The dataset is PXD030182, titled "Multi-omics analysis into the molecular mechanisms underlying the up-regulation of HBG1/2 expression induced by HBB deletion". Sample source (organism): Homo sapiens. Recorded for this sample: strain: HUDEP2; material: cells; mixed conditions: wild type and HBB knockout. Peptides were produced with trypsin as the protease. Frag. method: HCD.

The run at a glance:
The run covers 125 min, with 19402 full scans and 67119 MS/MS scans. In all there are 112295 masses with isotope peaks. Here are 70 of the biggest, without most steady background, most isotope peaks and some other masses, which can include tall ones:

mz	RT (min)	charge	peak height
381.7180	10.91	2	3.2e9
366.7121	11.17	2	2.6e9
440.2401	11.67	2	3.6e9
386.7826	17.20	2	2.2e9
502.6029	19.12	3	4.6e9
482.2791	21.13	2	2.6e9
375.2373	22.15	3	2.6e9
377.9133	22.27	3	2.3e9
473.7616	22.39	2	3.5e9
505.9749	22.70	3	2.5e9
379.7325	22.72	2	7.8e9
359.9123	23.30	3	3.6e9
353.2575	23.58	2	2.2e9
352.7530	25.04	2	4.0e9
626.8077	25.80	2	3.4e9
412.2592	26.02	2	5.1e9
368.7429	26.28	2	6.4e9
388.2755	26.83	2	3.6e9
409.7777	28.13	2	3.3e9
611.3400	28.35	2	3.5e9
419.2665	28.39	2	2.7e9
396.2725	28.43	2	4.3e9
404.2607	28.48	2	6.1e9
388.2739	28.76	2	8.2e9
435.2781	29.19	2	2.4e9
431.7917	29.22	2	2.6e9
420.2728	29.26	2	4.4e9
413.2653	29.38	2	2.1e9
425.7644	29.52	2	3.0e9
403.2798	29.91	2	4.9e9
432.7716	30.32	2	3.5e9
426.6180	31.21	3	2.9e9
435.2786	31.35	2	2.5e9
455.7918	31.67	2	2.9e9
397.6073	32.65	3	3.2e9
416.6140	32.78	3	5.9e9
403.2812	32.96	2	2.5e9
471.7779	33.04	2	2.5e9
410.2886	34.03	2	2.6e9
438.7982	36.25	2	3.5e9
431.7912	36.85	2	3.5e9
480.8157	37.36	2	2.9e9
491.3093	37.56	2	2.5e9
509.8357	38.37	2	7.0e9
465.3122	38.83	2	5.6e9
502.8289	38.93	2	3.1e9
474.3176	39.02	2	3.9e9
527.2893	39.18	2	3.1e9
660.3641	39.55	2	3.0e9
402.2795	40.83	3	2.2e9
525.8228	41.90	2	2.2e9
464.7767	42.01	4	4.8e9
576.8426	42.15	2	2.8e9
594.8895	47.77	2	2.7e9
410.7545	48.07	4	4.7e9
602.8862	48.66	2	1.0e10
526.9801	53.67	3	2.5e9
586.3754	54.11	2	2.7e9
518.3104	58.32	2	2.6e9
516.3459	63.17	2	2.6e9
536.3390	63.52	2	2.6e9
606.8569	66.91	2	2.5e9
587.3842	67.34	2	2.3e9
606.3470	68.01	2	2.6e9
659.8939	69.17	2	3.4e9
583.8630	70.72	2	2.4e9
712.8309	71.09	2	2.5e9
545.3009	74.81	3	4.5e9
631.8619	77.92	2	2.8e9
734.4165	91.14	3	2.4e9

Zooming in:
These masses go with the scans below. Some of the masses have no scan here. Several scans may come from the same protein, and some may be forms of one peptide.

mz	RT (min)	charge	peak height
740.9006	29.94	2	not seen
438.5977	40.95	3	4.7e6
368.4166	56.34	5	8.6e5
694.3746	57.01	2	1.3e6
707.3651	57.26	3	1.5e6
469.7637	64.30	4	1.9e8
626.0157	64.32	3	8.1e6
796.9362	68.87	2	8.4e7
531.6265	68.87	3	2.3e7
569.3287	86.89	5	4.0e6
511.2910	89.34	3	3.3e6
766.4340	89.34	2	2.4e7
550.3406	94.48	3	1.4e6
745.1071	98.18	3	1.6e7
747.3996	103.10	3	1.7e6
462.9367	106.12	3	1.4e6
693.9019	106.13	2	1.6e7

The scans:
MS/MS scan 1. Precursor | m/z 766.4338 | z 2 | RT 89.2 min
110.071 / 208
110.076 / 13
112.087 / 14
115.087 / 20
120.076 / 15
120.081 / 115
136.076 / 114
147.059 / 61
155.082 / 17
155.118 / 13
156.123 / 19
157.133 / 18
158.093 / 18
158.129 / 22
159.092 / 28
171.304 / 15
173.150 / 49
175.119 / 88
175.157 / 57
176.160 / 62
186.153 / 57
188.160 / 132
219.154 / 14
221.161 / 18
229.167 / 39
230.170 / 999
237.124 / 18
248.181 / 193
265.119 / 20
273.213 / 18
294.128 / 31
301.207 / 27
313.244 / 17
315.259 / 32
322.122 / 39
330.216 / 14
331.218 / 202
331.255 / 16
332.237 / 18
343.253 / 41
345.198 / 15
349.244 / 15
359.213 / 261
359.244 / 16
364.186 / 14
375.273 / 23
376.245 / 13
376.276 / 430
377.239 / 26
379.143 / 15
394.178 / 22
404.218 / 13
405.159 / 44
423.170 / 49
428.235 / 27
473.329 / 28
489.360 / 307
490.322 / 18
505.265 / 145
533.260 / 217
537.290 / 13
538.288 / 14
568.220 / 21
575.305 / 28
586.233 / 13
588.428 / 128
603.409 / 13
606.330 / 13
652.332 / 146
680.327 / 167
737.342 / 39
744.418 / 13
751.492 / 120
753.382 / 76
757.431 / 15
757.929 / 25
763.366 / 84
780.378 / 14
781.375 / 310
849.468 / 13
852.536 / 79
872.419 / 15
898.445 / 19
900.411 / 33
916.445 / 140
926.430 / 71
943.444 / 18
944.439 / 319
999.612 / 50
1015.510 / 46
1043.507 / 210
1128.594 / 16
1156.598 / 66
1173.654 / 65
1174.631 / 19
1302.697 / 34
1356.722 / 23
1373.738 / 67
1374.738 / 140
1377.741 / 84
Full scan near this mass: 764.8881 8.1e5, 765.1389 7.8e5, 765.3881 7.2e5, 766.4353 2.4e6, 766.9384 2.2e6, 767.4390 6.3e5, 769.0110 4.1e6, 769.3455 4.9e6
Fragment assignments: 120.081: immonium F, 136.076: immonium Y, 230.170: cleaved tag, 237.124: internal TY-CO, 265.119: internal TY, 294.128: internal C[+71.0371]F-CO, 322.122: internal C[+71.0371]F, 331.218: a1, 359.213: b1, 364.186: internal TYV, 376.245: y4++, 376.276: y1, 405.159: internal C[+71.0371]FT-H2O, 423.170: internal C[+71.0371]FT, 489.360: y2, 505.265: a2, 533.260: b2, 586.233: internal C[+71.0371]FTY, 588.428: y3, 652.332: a3, 680.327: b3, 751.492: y4, 753.382: a4, 757.431: precursor-H2O++, 757.929: precursor-H2O++ iso1, 763.366: b4-H2O, 781.375: b4, 852.536: y5, 916.445: a5, 926.430: b5-H2O, 944.439: b5, 999.612: y6, 1015.510: a6, 1043.507: b6, 1128.594: a7, 1156.598: b7, 1173.654: y7
Proposed peptide: [+229.1629]-EC[+71.0371]FTYVLK[+229.1629] (very likely)
Source protein: Xaa-Pro aminopeptidase 1 (XPNPEP1, Q9NQW7)

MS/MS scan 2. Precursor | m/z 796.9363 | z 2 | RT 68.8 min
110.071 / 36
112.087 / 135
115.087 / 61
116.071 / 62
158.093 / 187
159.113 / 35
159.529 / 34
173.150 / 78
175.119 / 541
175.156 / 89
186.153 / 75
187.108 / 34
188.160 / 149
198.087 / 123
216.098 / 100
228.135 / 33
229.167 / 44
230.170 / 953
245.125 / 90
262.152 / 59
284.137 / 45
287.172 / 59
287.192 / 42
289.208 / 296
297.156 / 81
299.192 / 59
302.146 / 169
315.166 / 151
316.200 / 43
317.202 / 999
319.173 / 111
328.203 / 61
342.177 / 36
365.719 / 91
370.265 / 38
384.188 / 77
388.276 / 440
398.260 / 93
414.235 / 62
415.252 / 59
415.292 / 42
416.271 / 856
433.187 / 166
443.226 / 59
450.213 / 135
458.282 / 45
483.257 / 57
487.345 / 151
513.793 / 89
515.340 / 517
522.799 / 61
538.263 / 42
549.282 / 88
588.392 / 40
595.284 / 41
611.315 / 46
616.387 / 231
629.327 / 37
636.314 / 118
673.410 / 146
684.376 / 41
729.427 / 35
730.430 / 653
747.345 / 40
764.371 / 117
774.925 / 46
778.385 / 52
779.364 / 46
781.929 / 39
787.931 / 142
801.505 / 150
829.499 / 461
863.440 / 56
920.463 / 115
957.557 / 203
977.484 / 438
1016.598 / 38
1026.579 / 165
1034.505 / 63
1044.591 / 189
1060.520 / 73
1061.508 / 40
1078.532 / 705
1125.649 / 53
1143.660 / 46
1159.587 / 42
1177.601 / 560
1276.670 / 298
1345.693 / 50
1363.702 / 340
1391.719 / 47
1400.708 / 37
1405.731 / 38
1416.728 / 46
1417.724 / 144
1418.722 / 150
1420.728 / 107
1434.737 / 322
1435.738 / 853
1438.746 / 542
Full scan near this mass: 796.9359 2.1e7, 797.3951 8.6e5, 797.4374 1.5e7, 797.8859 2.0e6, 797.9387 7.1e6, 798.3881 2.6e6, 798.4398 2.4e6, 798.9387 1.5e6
Fragment assignments: 112.087: immonium R-NH3, 158.093: y1-NH3, 159.113: internal SV-CO, 175.119: y1, 187.108: internal SV, 198.087: internal QS-H2O, 216.098: internal QS, 228.135: internal VQ, 230.170: cleaved tag, 245.125: y2-NH3, 262.152: y2, 289.208: a1, 297.156: internal VQS-H2O, 302.146: y3-NH3, 315.166: internal VQS, 317.202: b1, 319.173: y3, 342.177: internal GGVQ, 388.276: a2, 398.260: b2-H2O, 414.235: internal VQSV, 416.271: b2, 433.187: y4-NH3, 450.213: y4, 487.345: a3, 515.340: b3, 549.282: y5, 588.392: a4, 616.387: b4, 636.314: y6, 673.410: b5, 730.430: b6, 747.345: y7-NH3, 764.371: y7, 787.931: precursor-H2O++, 801.505: a7, 829.499: b7, 863.440: y8, 920.463: y9, 957.557: b8, 977.484: y10, 1016.598: a9, 1026.579: b9-H2O, 1044.591: b9, 1060.520: y11-H2O, 1061.508: y11-NH3, 1078.532: y11, 1125.649: b10-H2O, 1143.660: b10, 1159.587: y12-H2O, 1177.601: y12, 1276.670: y13
Proposed peptide: [+229.1629]-SVVTGGVQSVMGSR (near certain)
Source protein: Perilipin-3 (PLIN3, O60664)

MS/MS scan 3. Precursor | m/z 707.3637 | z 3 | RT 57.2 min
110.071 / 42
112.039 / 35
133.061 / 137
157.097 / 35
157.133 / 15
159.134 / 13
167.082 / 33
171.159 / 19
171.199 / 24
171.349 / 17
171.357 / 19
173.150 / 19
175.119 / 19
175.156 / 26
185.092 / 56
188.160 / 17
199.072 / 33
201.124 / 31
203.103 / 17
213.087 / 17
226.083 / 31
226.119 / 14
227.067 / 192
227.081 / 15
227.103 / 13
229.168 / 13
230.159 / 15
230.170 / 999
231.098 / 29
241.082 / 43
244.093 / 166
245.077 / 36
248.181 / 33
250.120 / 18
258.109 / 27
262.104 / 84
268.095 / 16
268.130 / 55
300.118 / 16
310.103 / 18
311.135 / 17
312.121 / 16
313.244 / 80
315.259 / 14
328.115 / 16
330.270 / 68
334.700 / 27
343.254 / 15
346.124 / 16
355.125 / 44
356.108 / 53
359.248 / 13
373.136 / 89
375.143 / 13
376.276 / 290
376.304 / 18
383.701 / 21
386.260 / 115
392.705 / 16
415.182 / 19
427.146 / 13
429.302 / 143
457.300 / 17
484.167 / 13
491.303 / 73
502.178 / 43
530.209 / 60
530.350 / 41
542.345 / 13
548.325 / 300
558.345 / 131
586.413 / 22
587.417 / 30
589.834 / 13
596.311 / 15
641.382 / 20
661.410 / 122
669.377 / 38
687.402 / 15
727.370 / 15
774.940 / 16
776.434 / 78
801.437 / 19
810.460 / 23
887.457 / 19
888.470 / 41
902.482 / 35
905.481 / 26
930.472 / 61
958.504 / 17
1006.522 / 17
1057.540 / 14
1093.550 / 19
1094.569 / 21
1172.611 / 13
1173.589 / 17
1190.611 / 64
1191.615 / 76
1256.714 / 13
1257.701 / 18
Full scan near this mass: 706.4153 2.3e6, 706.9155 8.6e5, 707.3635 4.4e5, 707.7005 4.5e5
Fragment assignments: 227.067: b2-H2O, 230.170: cleaved tag, 245.077: b2, 328.115: internal TED-H2O, 346.124: internal TED, 355.125: b3-H2O, 356.108: b3-NH3, 359.248: y1-NH3, 373.136: b3, 376.276: y1, 415.182: internal PSTE, 484.167: b4-H2O, 491.303: y2, 502.178: b4, 530.209: internal PSTED, 548.325: y3, 558.345: internal EAK[+229.1629], 661.410: y4, 776.434: y5, 801.437: y11-NH3++, 887.457: y6-H2O, 902.482: a6, 905.481: y6, 930.472: b6, 1006.522: y7, 1093.550: y8, 1172.611: y9-H2O, 1173.589: y9-NH3, 1190.611: y9, 1191.615: y9 iso1
Proposed peptide: [+42.0106]-SDQEAK[+229.1629]PSTEDLGDK[+229.1629] (near certain)
Source protein: Small ubiquitin-related modifier 1 (SUMO1, P63165)

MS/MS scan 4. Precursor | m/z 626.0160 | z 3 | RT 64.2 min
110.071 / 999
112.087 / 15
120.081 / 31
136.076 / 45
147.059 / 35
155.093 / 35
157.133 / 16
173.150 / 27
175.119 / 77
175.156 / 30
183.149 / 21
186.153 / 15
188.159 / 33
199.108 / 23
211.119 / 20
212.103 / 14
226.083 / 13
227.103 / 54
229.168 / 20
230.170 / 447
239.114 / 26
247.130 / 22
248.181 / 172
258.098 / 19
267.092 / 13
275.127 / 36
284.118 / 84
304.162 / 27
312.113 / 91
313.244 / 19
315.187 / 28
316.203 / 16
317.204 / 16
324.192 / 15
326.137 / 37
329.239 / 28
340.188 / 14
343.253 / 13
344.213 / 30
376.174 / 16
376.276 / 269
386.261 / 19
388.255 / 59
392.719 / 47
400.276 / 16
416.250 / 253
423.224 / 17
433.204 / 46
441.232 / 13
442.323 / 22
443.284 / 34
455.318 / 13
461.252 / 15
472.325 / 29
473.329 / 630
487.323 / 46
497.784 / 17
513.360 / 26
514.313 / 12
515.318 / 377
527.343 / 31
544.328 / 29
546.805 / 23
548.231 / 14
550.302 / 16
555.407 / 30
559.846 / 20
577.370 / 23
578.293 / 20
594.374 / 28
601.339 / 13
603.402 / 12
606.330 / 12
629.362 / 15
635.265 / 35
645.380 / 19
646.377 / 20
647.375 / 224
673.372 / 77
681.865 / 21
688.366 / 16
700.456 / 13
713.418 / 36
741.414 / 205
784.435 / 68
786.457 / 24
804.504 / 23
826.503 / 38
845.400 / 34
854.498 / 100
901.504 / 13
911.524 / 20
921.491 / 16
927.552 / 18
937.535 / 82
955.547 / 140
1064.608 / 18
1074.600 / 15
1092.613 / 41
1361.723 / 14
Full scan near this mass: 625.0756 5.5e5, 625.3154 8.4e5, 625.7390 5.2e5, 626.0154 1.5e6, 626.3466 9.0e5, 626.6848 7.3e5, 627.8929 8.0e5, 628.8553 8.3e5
Fragment assignments: 110.071: immonium H, 199.108: internal PE-CO, 211.119: internal TH-CO, 227.103: internal PE, 230.170: cleaved tag, 239.114: internal TH, 247.130: internal HH-CO, 275.127: internal HH, 284.118: internal HC[+71.0371]-CO, 312.113: internal HC[+71.0371], 324.192: y3++, 340.188: internal PEI, 376.174: internal THH, 376.276: y1, 388.255: a1, 392.719: y4++, 416.250: b1, 441.232: internal PEIT, 455.318: y2-H2O, 461.252: y5++, 473.329: y2, 487.323: a2, 515.318: b2, 546.805: b7++, 578.293: internal PEITH, 606.330: b8-H2O++, 629.362: y3-H2O, 647.375: y3, 713.418: a4, 741.414: b4, 784.435: y4, 826.503: a5, 854.498: b5, 921.491: y5, 927.552: a6, 937.535: b6-H2O, 955.547: b6, 1064.608: a7, 1074.600: b7-H2O, 1092.613: b7, 1361.723: y9
Proposed peptide: [+229.1629]-WVPEITHHC[+71.0371]PK[+229.1629] (very likely)
Source protein: Cell division control protein 42 homolog (CDC42, P60953)

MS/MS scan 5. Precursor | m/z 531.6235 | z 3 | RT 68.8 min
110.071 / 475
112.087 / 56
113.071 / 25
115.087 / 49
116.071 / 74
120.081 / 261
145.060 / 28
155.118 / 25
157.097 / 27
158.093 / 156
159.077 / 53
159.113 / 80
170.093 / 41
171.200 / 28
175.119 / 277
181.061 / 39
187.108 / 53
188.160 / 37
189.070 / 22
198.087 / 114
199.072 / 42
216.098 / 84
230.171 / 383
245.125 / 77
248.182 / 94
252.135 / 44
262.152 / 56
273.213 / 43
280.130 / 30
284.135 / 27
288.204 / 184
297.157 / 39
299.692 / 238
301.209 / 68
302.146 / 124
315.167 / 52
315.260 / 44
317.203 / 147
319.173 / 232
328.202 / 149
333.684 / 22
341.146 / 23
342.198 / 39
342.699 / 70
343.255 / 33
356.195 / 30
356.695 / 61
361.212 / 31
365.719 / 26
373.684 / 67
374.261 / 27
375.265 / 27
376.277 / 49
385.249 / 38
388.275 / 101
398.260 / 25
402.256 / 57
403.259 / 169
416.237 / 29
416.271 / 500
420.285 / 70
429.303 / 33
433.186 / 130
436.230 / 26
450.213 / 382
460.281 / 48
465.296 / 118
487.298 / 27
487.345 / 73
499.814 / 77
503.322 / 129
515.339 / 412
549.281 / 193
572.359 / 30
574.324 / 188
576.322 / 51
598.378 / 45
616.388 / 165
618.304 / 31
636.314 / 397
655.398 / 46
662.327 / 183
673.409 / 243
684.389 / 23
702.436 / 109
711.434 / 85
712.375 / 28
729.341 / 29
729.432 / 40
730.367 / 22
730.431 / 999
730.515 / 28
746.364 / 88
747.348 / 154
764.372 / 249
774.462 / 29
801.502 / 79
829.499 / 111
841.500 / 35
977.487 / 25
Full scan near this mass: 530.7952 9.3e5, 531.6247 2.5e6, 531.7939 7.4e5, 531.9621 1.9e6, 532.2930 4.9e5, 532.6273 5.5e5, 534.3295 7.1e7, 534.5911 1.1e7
Same neutral mass as scan 2, in a different charge state and at about the same time. Recurring here: scan 2's y1, y2, y3, y4, y5, y6, y7 and y10.
Fragment assignments: 112.087: immonium R-NH3, 145.060: internal GS, 157.097: internal GV, 158.093: y1-NH3, 159.077: internal TG, 159.113: internal SV-CO, 175.119: y1, 187.108: internal SV, 189.070: internal MG, 198.087: internal QS-H2O, 216.098: internal QS, 230.171: cleaved tag, 245.125: y2-NH3, 262.152: y2, 297.157: internal VQS-H2O, 302.146: y3-NH3, 315.167: internal VQS, 317.203: b1, 319.173: y3, 373.684: y7-H2O++, 388.275: a2, 398.260: b2-H2O, 416.271: b2, 433.186: y4-NH3, 450.213: y4, 487.345: a3, 515.339: b3, 549.281: y5, 598.378: b4-H2O, 616.388: b4, 618.304: y6-H2O, 636.314: y6, 655.398: b5-H2O, 673.409: b5, 702.436: a6, 730.431: b6, 746.364: y7-H2O, 747.348: y7-NH3, 764.372: y7, 801.502: a7, 829.499: b7, 977.487: y10
Proposed peptide: [+229.1629]-SVVTGGVQSVMGSR (very likely)
Source protein: Perilipin-3 (PLIN3, O60664)

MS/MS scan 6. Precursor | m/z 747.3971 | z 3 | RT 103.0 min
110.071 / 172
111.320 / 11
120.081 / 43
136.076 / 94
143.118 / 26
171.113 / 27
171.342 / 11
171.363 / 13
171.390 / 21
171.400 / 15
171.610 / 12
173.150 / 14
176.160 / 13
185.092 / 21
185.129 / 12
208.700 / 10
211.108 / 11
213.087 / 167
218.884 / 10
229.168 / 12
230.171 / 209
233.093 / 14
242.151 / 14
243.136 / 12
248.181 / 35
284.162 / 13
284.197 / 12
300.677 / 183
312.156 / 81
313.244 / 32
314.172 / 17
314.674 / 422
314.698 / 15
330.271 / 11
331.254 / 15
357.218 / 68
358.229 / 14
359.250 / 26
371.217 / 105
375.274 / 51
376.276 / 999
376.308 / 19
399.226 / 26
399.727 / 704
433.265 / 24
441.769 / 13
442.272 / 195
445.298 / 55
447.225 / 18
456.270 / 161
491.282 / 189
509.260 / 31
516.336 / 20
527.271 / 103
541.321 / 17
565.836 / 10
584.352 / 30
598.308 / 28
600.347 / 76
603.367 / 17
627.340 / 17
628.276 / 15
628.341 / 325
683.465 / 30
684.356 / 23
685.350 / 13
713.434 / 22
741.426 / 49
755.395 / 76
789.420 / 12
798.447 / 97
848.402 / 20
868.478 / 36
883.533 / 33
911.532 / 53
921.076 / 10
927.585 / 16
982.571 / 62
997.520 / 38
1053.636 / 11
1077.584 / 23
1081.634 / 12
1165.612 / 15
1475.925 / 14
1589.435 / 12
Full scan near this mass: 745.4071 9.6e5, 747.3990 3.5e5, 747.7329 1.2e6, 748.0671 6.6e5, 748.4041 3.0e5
Fragment assignments: 110.071: immonium H, 120.081: immonium F, 136.076: immonium Y, 143.118: internal IG-CO, 171.113: internal IG, 185.092: internal PD-CO, 185.129: internal IA, 213.087: internal PD, 230.171: cleaved tag, 242.151: internal GIA, 284.197: internal IGI, 312.156: internal VPD, 314.674: b4++, 359.250: y1-NH3, 371.217: b5++, 376.276: y1, 399.727: b6++, 456.270: b7++, 491.282: b3, 509.260: y2-H2O, 527.271: y2, 541.321: b9++, 598.308: y3, 600.347: a4, 628.341: b4, 713.434: a5, 741.426: b5, 798.447: b6, 848.402: y5, 883.533: a7, 911.532: b7, 982.571: b8, 1053.636: a9, 1081.634: b9
Proposed peptide: [+229.1629]-GFGHIGIAVPDVYSAC[+47.9847]K[+229.1629] (toss-up)
Source protein: Lactoylglutathione lyase (GLO1, Q04760), if the peptide is right

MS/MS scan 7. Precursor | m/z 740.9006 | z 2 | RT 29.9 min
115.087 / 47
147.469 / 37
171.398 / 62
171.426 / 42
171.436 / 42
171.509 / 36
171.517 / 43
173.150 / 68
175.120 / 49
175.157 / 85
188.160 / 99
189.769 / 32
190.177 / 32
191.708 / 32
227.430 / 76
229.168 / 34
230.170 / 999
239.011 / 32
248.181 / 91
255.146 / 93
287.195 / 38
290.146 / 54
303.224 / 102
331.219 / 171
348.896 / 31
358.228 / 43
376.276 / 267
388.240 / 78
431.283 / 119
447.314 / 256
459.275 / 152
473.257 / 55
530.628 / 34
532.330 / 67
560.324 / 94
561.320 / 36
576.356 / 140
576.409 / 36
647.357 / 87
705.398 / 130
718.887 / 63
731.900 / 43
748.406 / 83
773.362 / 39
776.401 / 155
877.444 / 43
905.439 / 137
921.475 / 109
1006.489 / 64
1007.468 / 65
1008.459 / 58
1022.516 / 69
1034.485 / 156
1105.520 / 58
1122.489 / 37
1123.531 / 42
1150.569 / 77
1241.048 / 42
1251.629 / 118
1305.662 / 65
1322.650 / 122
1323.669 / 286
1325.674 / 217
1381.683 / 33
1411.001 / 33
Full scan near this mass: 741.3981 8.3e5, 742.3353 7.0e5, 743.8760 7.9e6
Fragment assignments: 230.170: cleaved tag, 303.224: a1, 331.219: b1, 376.276: y1, 388.240: b2, 431.283: a3, 447.314: y2, 459.275: b3, 532.330: a4, 560.324: b4, 576.356: y3, 647.357: b5, 705.398: y4, 731.900: precursor-H2O++, 748.406: a6, 776.401: b6, 877.444: a7, 905.439: b7, 921.475: y6, 1006.489: a8, 1022.516: y7, 1034.485: b8, 1105.520: b9, 1150.569: y9
Proposed peptide: [+229.1629]-TGATSEEEAK[+229.1629] (near certain)
Source protein: TATA box-binding protein-like 1 (TBPL1, P62380)

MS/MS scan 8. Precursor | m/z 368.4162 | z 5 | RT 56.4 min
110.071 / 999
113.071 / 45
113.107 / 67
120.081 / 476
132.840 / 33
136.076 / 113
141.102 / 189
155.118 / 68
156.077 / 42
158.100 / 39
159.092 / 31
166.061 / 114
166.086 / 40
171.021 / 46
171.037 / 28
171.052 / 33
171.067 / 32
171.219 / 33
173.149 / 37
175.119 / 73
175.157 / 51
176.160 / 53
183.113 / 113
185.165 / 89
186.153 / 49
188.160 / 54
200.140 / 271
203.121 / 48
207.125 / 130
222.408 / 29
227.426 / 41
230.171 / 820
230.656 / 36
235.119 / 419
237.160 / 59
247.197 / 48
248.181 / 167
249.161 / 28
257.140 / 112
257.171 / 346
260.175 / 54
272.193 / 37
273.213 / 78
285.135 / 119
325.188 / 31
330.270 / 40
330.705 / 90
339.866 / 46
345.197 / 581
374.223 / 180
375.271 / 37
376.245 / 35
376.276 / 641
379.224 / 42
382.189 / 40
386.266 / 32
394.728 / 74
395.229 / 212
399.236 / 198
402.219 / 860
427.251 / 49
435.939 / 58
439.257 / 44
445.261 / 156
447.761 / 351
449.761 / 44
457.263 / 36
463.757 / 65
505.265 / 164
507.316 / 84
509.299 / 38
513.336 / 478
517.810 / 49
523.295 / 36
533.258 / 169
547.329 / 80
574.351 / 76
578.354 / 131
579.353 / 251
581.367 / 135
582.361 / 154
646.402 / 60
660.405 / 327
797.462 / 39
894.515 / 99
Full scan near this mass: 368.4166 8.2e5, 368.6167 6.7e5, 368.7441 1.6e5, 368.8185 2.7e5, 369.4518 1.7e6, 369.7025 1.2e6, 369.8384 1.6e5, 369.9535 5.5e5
Fragment assignments: none made
Proposed peptide: not identified

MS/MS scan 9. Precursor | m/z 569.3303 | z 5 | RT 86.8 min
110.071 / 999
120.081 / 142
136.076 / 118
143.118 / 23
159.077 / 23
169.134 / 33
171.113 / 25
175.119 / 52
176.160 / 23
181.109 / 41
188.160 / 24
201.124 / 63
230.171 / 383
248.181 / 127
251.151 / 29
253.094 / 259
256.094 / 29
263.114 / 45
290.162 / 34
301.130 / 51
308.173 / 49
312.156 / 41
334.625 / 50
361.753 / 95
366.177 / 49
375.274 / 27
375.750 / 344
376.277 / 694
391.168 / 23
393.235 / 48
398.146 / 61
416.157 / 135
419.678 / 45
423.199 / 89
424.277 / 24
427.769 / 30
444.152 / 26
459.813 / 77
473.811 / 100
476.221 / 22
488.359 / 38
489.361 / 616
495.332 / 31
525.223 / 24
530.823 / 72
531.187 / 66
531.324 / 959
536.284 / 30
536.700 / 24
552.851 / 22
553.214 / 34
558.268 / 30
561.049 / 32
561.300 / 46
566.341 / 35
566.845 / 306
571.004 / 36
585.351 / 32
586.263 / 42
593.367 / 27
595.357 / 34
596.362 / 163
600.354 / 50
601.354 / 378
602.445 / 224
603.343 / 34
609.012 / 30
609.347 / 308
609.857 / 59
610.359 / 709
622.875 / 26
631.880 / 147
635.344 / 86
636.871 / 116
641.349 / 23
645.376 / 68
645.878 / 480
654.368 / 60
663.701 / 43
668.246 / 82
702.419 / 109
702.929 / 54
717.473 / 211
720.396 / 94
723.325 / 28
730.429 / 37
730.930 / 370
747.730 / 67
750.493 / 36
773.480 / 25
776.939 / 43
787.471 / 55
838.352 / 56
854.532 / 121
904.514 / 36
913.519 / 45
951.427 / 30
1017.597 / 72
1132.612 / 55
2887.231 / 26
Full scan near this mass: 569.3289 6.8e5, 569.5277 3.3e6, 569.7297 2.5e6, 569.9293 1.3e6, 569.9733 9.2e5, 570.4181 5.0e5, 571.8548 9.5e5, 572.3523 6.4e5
Fragment assignments: 110.071: immonium H, 136.076: immonium Y, 143.118: internal LG-CO, 159.077: internal AS, 171.113: internal LG, 230.171: cleaved tag, 251.151: internal LH, 253.094: internal HD, 301.130: internal YH, 308.173: internal GLH, 312.156: internal PVD, 366.177: internal LHD, 375.750: b2++, 376.277: y1, 393.235: b1, 416.157: internal HDY, 423.199: internal GLHD, 424.277: b3++, 427.769: y5++, 473.811: b4++, 489.361: y2, 531.187: internal DYHD, 531.324: b5++, 553.214: internal HDYH, 566.845: b6++, 571.004: b12+++, 601.354: b7-H2O++, 602.445: y3, 609.347: b13+++, 610.359: b7++, 635.344: y8++, 636.871: b8-H2O++, 645.878: b8++, 663.701: b14+++, 702.419: b9++, 717.473: y4, 720.396: y10++, 730.930: b10++, 747.730: b16+++, 750.493: b2, 776.939: y11++, 787.471: b11++, 854.532: y5, 904.514: b13-H2O++, 913.519: b13++, 1017.597: y6, 1132.612: y7
Proposed peptide: [+229.1629]-YK[+229.1629]PVDASALGLHDYHDIIK[+229.1629] (near certain)
Source protein: Bromodomain-containing protein 2 (BRD2, P25440)

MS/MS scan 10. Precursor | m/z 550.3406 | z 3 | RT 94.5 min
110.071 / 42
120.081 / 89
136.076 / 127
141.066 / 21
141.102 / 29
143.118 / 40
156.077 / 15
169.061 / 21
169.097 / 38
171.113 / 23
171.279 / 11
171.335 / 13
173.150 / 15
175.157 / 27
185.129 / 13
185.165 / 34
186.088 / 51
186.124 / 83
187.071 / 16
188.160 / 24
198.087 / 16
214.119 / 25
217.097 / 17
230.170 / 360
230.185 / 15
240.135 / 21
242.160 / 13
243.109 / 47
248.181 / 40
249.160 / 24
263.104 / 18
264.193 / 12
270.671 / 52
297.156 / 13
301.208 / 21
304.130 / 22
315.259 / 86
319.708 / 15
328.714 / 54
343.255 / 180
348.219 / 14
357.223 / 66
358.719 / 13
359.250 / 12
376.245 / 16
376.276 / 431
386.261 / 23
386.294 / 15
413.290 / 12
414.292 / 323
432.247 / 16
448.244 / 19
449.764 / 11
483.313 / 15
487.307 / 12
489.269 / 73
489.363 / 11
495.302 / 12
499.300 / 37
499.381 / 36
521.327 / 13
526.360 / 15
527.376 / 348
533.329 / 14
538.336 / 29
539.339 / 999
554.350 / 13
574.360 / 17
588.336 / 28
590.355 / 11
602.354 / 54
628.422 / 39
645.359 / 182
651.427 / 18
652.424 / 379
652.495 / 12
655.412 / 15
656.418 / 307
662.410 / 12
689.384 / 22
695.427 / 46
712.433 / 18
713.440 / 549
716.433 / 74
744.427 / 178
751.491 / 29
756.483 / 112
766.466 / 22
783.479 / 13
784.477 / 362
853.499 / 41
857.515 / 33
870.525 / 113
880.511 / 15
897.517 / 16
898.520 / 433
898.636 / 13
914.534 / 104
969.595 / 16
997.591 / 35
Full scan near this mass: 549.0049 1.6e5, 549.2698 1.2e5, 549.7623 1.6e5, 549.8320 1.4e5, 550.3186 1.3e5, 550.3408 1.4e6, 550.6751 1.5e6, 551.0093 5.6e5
Fragment assignments: 136.076: immonium Y, 169.061: internal EG-H2O, 185.129: internal AL, 186.088: internal AN, 186.124: internal NV-CO, 187.071: internal EG, 214.119: internal NV, 230.170: cleaved tag, 243.109: internal GAN, 315.259: a1, 343.255: b1, 359.250: y1-NH3, 376.276: y1, 386.294: a2, 414.292: b2, 499.381: a3, 521.327: y2-H2O, 527.376: b3, 539.339: y2, 628.422: a4, 652.424: y3, 656.418: b4, 695.427: b5-H2O, 713.440: b5, 751.491: y4, 756.483: a6, 766.466: b6-H2O, 784.477: b6, 870.525: a7, 880.511: b7-H2O, 898.520: b7, 969.595: a8, 997.591: b8
Proposed peptide: [+229.1629]-IALEGANVIYK[+229.1629] (near certain)
Source protein: TATA box-binding protein-like 1 (TBPL1, P62380)

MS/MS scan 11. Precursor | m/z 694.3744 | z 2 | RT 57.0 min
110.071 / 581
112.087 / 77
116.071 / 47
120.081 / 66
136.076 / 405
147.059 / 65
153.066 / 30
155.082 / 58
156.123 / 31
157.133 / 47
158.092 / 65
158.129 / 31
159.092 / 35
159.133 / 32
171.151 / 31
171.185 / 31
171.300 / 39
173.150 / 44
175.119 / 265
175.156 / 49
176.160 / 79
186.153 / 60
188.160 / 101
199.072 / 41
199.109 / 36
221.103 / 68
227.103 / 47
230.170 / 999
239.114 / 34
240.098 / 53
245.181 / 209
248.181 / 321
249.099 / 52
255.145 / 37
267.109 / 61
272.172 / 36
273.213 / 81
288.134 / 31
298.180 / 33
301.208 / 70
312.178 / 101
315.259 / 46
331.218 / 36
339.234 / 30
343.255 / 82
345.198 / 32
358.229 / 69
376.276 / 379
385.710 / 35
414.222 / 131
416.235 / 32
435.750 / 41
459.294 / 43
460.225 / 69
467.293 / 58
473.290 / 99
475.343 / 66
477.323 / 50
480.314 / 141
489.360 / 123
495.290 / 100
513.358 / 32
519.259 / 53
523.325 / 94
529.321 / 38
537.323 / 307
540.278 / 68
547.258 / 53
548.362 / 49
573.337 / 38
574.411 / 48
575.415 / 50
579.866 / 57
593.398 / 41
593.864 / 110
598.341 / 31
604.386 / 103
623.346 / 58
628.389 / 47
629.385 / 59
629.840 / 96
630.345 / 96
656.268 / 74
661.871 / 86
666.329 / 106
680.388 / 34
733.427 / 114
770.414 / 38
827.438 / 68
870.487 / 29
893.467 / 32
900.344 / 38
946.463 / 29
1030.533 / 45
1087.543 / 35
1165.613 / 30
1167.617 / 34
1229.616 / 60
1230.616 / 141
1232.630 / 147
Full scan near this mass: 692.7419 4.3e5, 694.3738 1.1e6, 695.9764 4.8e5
Fragment assignments: 110.071: immonium H, 112.087: immonium R-NH3, 120.081: immonium F, 158.092: y1-NH3, 159.092: immonium W, 175.119: y1, 230.170: cleaved tag, 273.213: a1, 301.208: b1, 358.229: b2, 385.710: b5++, 414.222: b6++, 467.293: a3, 495.290: b3, 623.346: b4, 770.414: b5, 827.438: b6, 893.467: y7, 1030.533: y8, 1087.543: y9
Proposed peptide: [+229.1629]-AGHQFGVTWR (near certain)
Source protein: Small ribosomal subunit protein mS39 (PTCD3, Q96EY7)

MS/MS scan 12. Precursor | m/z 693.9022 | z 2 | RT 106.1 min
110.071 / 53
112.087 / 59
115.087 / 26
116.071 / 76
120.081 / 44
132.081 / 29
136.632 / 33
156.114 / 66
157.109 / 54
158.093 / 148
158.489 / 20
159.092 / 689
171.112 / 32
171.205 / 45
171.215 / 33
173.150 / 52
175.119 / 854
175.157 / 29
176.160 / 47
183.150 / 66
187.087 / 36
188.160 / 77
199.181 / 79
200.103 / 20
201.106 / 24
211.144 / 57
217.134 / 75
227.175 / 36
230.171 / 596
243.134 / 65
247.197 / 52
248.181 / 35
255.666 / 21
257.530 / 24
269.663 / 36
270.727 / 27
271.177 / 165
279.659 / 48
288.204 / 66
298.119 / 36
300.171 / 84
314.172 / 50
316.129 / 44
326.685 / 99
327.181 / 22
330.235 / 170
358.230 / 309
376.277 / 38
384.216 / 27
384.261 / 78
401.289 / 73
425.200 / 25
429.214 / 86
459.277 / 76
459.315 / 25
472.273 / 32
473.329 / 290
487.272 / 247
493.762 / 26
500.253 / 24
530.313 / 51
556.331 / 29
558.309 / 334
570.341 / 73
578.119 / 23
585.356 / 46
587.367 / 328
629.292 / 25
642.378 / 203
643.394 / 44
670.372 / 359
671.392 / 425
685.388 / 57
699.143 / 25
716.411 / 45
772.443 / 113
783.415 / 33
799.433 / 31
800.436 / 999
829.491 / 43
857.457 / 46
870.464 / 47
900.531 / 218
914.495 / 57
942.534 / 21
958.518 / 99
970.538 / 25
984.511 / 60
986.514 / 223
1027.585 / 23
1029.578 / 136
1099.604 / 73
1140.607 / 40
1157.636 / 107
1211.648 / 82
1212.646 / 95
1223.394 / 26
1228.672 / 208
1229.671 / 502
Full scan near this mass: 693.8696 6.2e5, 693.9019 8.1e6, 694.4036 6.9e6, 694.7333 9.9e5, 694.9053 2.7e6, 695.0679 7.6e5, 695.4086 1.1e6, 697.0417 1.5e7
Fragment assignments: 112.087: immonium R-NH3, 157.109: y1-H2O, 158.093: y1-NH3, 159.092: immonium W, 175.119: y1, 199.181: internal LI-CO, 227.175: internal LI, 230.171: cleaved tag, 243.134: internal LE, 271.177: y2-NH3, 288.204: y2, 298.119: internal EW-H2O, 300.171: internal WL, 314.172: internal EAL, 316.129: internal EW, 330.235: a1, 358.230: b1, 384.261: y3-NH3, 401.289: y3, 429.214: internal LEW, 459.277: a2, 487.272: b2, 500.253: internal ALEW, 530.313: a3, 558.309: b3, 570.341: y4-NH3, 587.367: y4, 643.394: a4, 671.392: b4, 685.388: precursor-NH3++, 716.411: y5, 772.443: a5, 783.415: b5-NH3, 800.436: b5, 829.491: y6, 900.531: y7, 958.518: a6, 986.514: b6, 1029.578: y8, 1099.604: b7
Proposed peptide: [+229.1629]-QEALEWLIR (near certain)
Source protein: Xaa-Pro aminopeptidase 1 (XPNPEP1, Q9NQW7)

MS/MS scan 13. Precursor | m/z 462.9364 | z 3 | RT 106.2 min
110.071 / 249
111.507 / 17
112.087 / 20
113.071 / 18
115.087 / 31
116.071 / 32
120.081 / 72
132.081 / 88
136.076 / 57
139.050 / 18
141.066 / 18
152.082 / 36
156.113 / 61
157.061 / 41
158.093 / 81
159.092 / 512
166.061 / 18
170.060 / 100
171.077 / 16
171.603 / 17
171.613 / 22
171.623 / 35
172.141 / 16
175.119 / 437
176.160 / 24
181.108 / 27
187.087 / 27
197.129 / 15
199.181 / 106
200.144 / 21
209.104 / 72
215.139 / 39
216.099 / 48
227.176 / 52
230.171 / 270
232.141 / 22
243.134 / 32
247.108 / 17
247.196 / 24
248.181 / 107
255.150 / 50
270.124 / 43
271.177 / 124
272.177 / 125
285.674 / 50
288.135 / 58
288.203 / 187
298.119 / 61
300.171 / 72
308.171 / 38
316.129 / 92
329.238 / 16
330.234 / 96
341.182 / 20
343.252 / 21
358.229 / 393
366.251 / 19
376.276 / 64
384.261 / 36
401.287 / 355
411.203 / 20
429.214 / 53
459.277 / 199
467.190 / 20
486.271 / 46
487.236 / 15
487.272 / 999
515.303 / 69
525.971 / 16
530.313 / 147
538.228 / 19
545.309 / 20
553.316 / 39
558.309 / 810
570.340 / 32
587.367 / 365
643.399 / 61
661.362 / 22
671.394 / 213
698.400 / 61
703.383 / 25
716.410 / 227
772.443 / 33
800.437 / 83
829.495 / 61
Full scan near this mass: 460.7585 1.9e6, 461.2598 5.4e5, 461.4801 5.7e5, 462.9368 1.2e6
The same neutral mass as scan 12, in a different charge state and at about the same time. Recurring here: that scan's b4, b5, y1, y2, y3, y4, y5 and y6.
Fragment assignments: 112.087: immonium R-NH3, 158.093: y1-NH3, 159.092: immonium W, 175.119: y1, 199.181: internal LI-CO, 215.139: internal LE-CO, 227.176: internal LI, 230.171: cleaved tag, 243.134: internal LE, 271.177: y2-NH3, 272.177: internal WL-CO, 285.674: y4-NH3++, 288.135: internal EW-CO, 288.203: y2, 298.119: internal EW-H2O, 300.171: internal WL, 316.129: internal EW, 330.234: a1, 358.229: b1, 384.261: y3-NH3, 401.287: y3, 411.203: internal LEW-H2O, 429.214: internal LEW, 459.277: a2, 487.272: b2, 530.313: a3, 558.309: b3, 570.340: y4-NH3, 587.367: y4, 643.399: a4, 671.394: b4, 698.400: y5-H2O, 716.410: y5, 772.443: a5, 800.437: b5, 829.495: y6
Proposed peptide: [+229.1629]-QEALEWLIR (near certain)
Source protein: Xaa-Pro aminopeptidase 1 (XPNPEP1, Q9NQW7)

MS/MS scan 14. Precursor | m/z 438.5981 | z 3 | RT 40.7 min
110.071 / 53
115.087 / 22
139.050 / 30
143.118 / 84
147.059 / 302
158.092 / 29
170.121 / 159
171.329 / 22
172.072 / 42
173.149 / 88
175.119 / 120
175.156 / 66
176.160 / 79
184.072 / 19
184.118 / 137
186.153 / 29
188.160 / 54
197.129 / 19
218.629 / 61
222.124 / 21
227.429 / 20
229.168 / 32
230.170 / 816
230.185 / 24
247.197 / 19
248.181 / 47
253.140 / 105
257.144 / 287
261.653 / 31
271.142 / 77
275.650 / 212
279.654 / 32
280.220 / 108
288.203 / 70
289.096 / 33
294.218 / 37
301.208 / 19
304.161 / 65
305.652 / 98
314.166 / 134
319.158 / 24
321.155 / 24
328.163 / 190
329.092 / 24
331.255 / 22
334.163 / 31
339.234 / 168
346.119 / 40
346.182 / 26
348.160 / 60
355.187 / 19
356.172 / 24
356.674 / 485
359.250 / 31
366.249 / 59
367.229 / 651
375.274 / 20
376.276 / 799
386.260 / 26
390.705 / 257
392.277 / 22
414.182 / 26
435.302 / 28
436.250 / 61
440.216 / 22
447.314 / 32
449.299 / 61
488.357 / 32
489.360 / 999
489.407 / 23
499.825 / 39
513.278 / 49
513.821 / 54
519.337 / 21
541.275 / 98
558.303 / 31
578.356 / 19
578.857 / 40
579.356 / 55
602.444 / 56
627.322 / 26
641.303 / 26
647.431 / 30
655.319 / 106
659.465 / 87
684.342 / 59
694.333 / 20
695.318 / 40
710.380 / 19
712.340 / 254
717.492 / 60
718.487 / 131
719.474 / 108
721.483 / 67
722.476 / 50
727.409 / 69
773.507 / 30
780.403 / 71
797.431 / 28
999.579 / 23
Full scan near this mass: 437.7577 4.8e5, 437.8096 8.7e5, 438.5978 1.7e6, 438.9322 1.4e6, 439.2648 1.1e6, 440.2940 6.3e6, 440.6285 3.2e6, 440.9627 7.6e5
Fragment assignments: 110.071: immonium H, 172.072: internal NG, 184.118: b1++, 230.170: cleaved tag, 271.142: b2++, 289.096: internal C[+71.0371]N, 319.158: b3-H2O++, 328.163: b3++, 339.234: a1, 346.119: internal C[+71.0371]NG, 348.160: b4-NH3++, 356.674: b4++, 359.250: y1-NH3, 367.229: b1, 376.276: y1, 489.360: y2, 513.278: a2, 541.275: b2, 602.444: y3, 627.322: a3, 655.319: b3, 659.465: y4, 684.342: a4, 694.333: b4-H2O, 695.318: b4-NH3, 712.340: b4, 773.507: y5
Proposed peptide: [+229.1629]-HC[+71.0371]NGILK[+229.1629] (very likely)
Source protein: Bromodomain-containing protein 2 (BRD2, P25440)

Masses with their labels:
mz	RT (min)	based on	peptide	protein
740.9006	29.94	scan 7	[+229.1629]-TGATSEEEAK[+229.1629]	TBPL1
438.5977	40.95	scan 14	[+229.1629]-HC[+71.0371]NGILK[+229.1629]	BRD2
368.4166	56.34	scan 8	not assigned	-
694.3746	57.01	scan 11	[+229.1629]-AGHQFGVTWR	PTCD3
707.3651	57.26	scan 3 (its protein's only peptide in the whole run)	[+42.0106]-SDQEAK[+229.1629]PSTEDLGDK[+229.1629]	SUMO1 (rests on one peptide)
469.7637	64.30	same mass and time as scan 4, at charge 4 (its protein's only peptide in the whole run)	[+229.1629]-WVPEITHHC[+71.0371]PK[+229.1629]	CDC42 (rests on one peptide)
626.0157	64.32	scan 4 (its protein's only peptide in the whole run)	[+229.1629]-WVPEITHHC[+71.0371]PK[+229.1629]	CDC42 (rests on one peptide)
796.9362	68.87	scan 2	[+229.1629]-SVVTGGVQSVMGSR	PLIN3
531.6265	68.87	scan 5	[+229.1629]-SVVTGGVQSVMGSR	PLIN3
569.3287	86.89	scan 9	[+229.1629]-YK[+229.1629]PVDASALGLHDYHDIIK[+229.1629]	BRD2
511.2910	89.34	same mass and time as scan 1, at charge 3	[+229.1629]-EC[+71.0371]FTYVLK[+229.1629]	XPNPEP1
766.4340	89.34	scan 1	[+229.1629]-EC[+71.0371]FTYVLK[+229.1629]	XPNPEP1
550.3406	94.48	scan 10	[+229.1629]-IALEGANVIYK[+229.1629]	TBPL1
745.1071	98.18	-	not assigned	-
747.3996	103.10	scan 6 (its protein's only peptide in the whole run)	[+229.1629]-GFGHIGIAVPDVYSAC[+47.9847]K[+229.1629] (only a guess)	GLO1, if the peptide is right (rests on one peptide)
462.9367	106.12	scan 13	[+229.1629]-QEALEWLIR	XPNPEP1
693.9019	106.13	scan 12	[+229.1629]-QEALEWLIR	XPNPEP1

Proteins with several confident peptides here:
- Scans 1, 12 and 13: 2 peptides of Xaa-Pro aminopeptidase 1 (XPNPEP1, Q9NQW7). These scans cover residues 442-449 and 606-614 of its 623 residues.
- Scans 7 and 10: 2 peptides of TATA box-binding protein-like 1 (TBPL1, P62380). These scans cover residues 31-41 and 69-78 of its 186 residues.
- Scans 9 and 14: 2 peptides of Bromodomain-containing protein 2 (BRD2, P25440). These scans cover residues 352-358 and 373-391 of its 801 residues.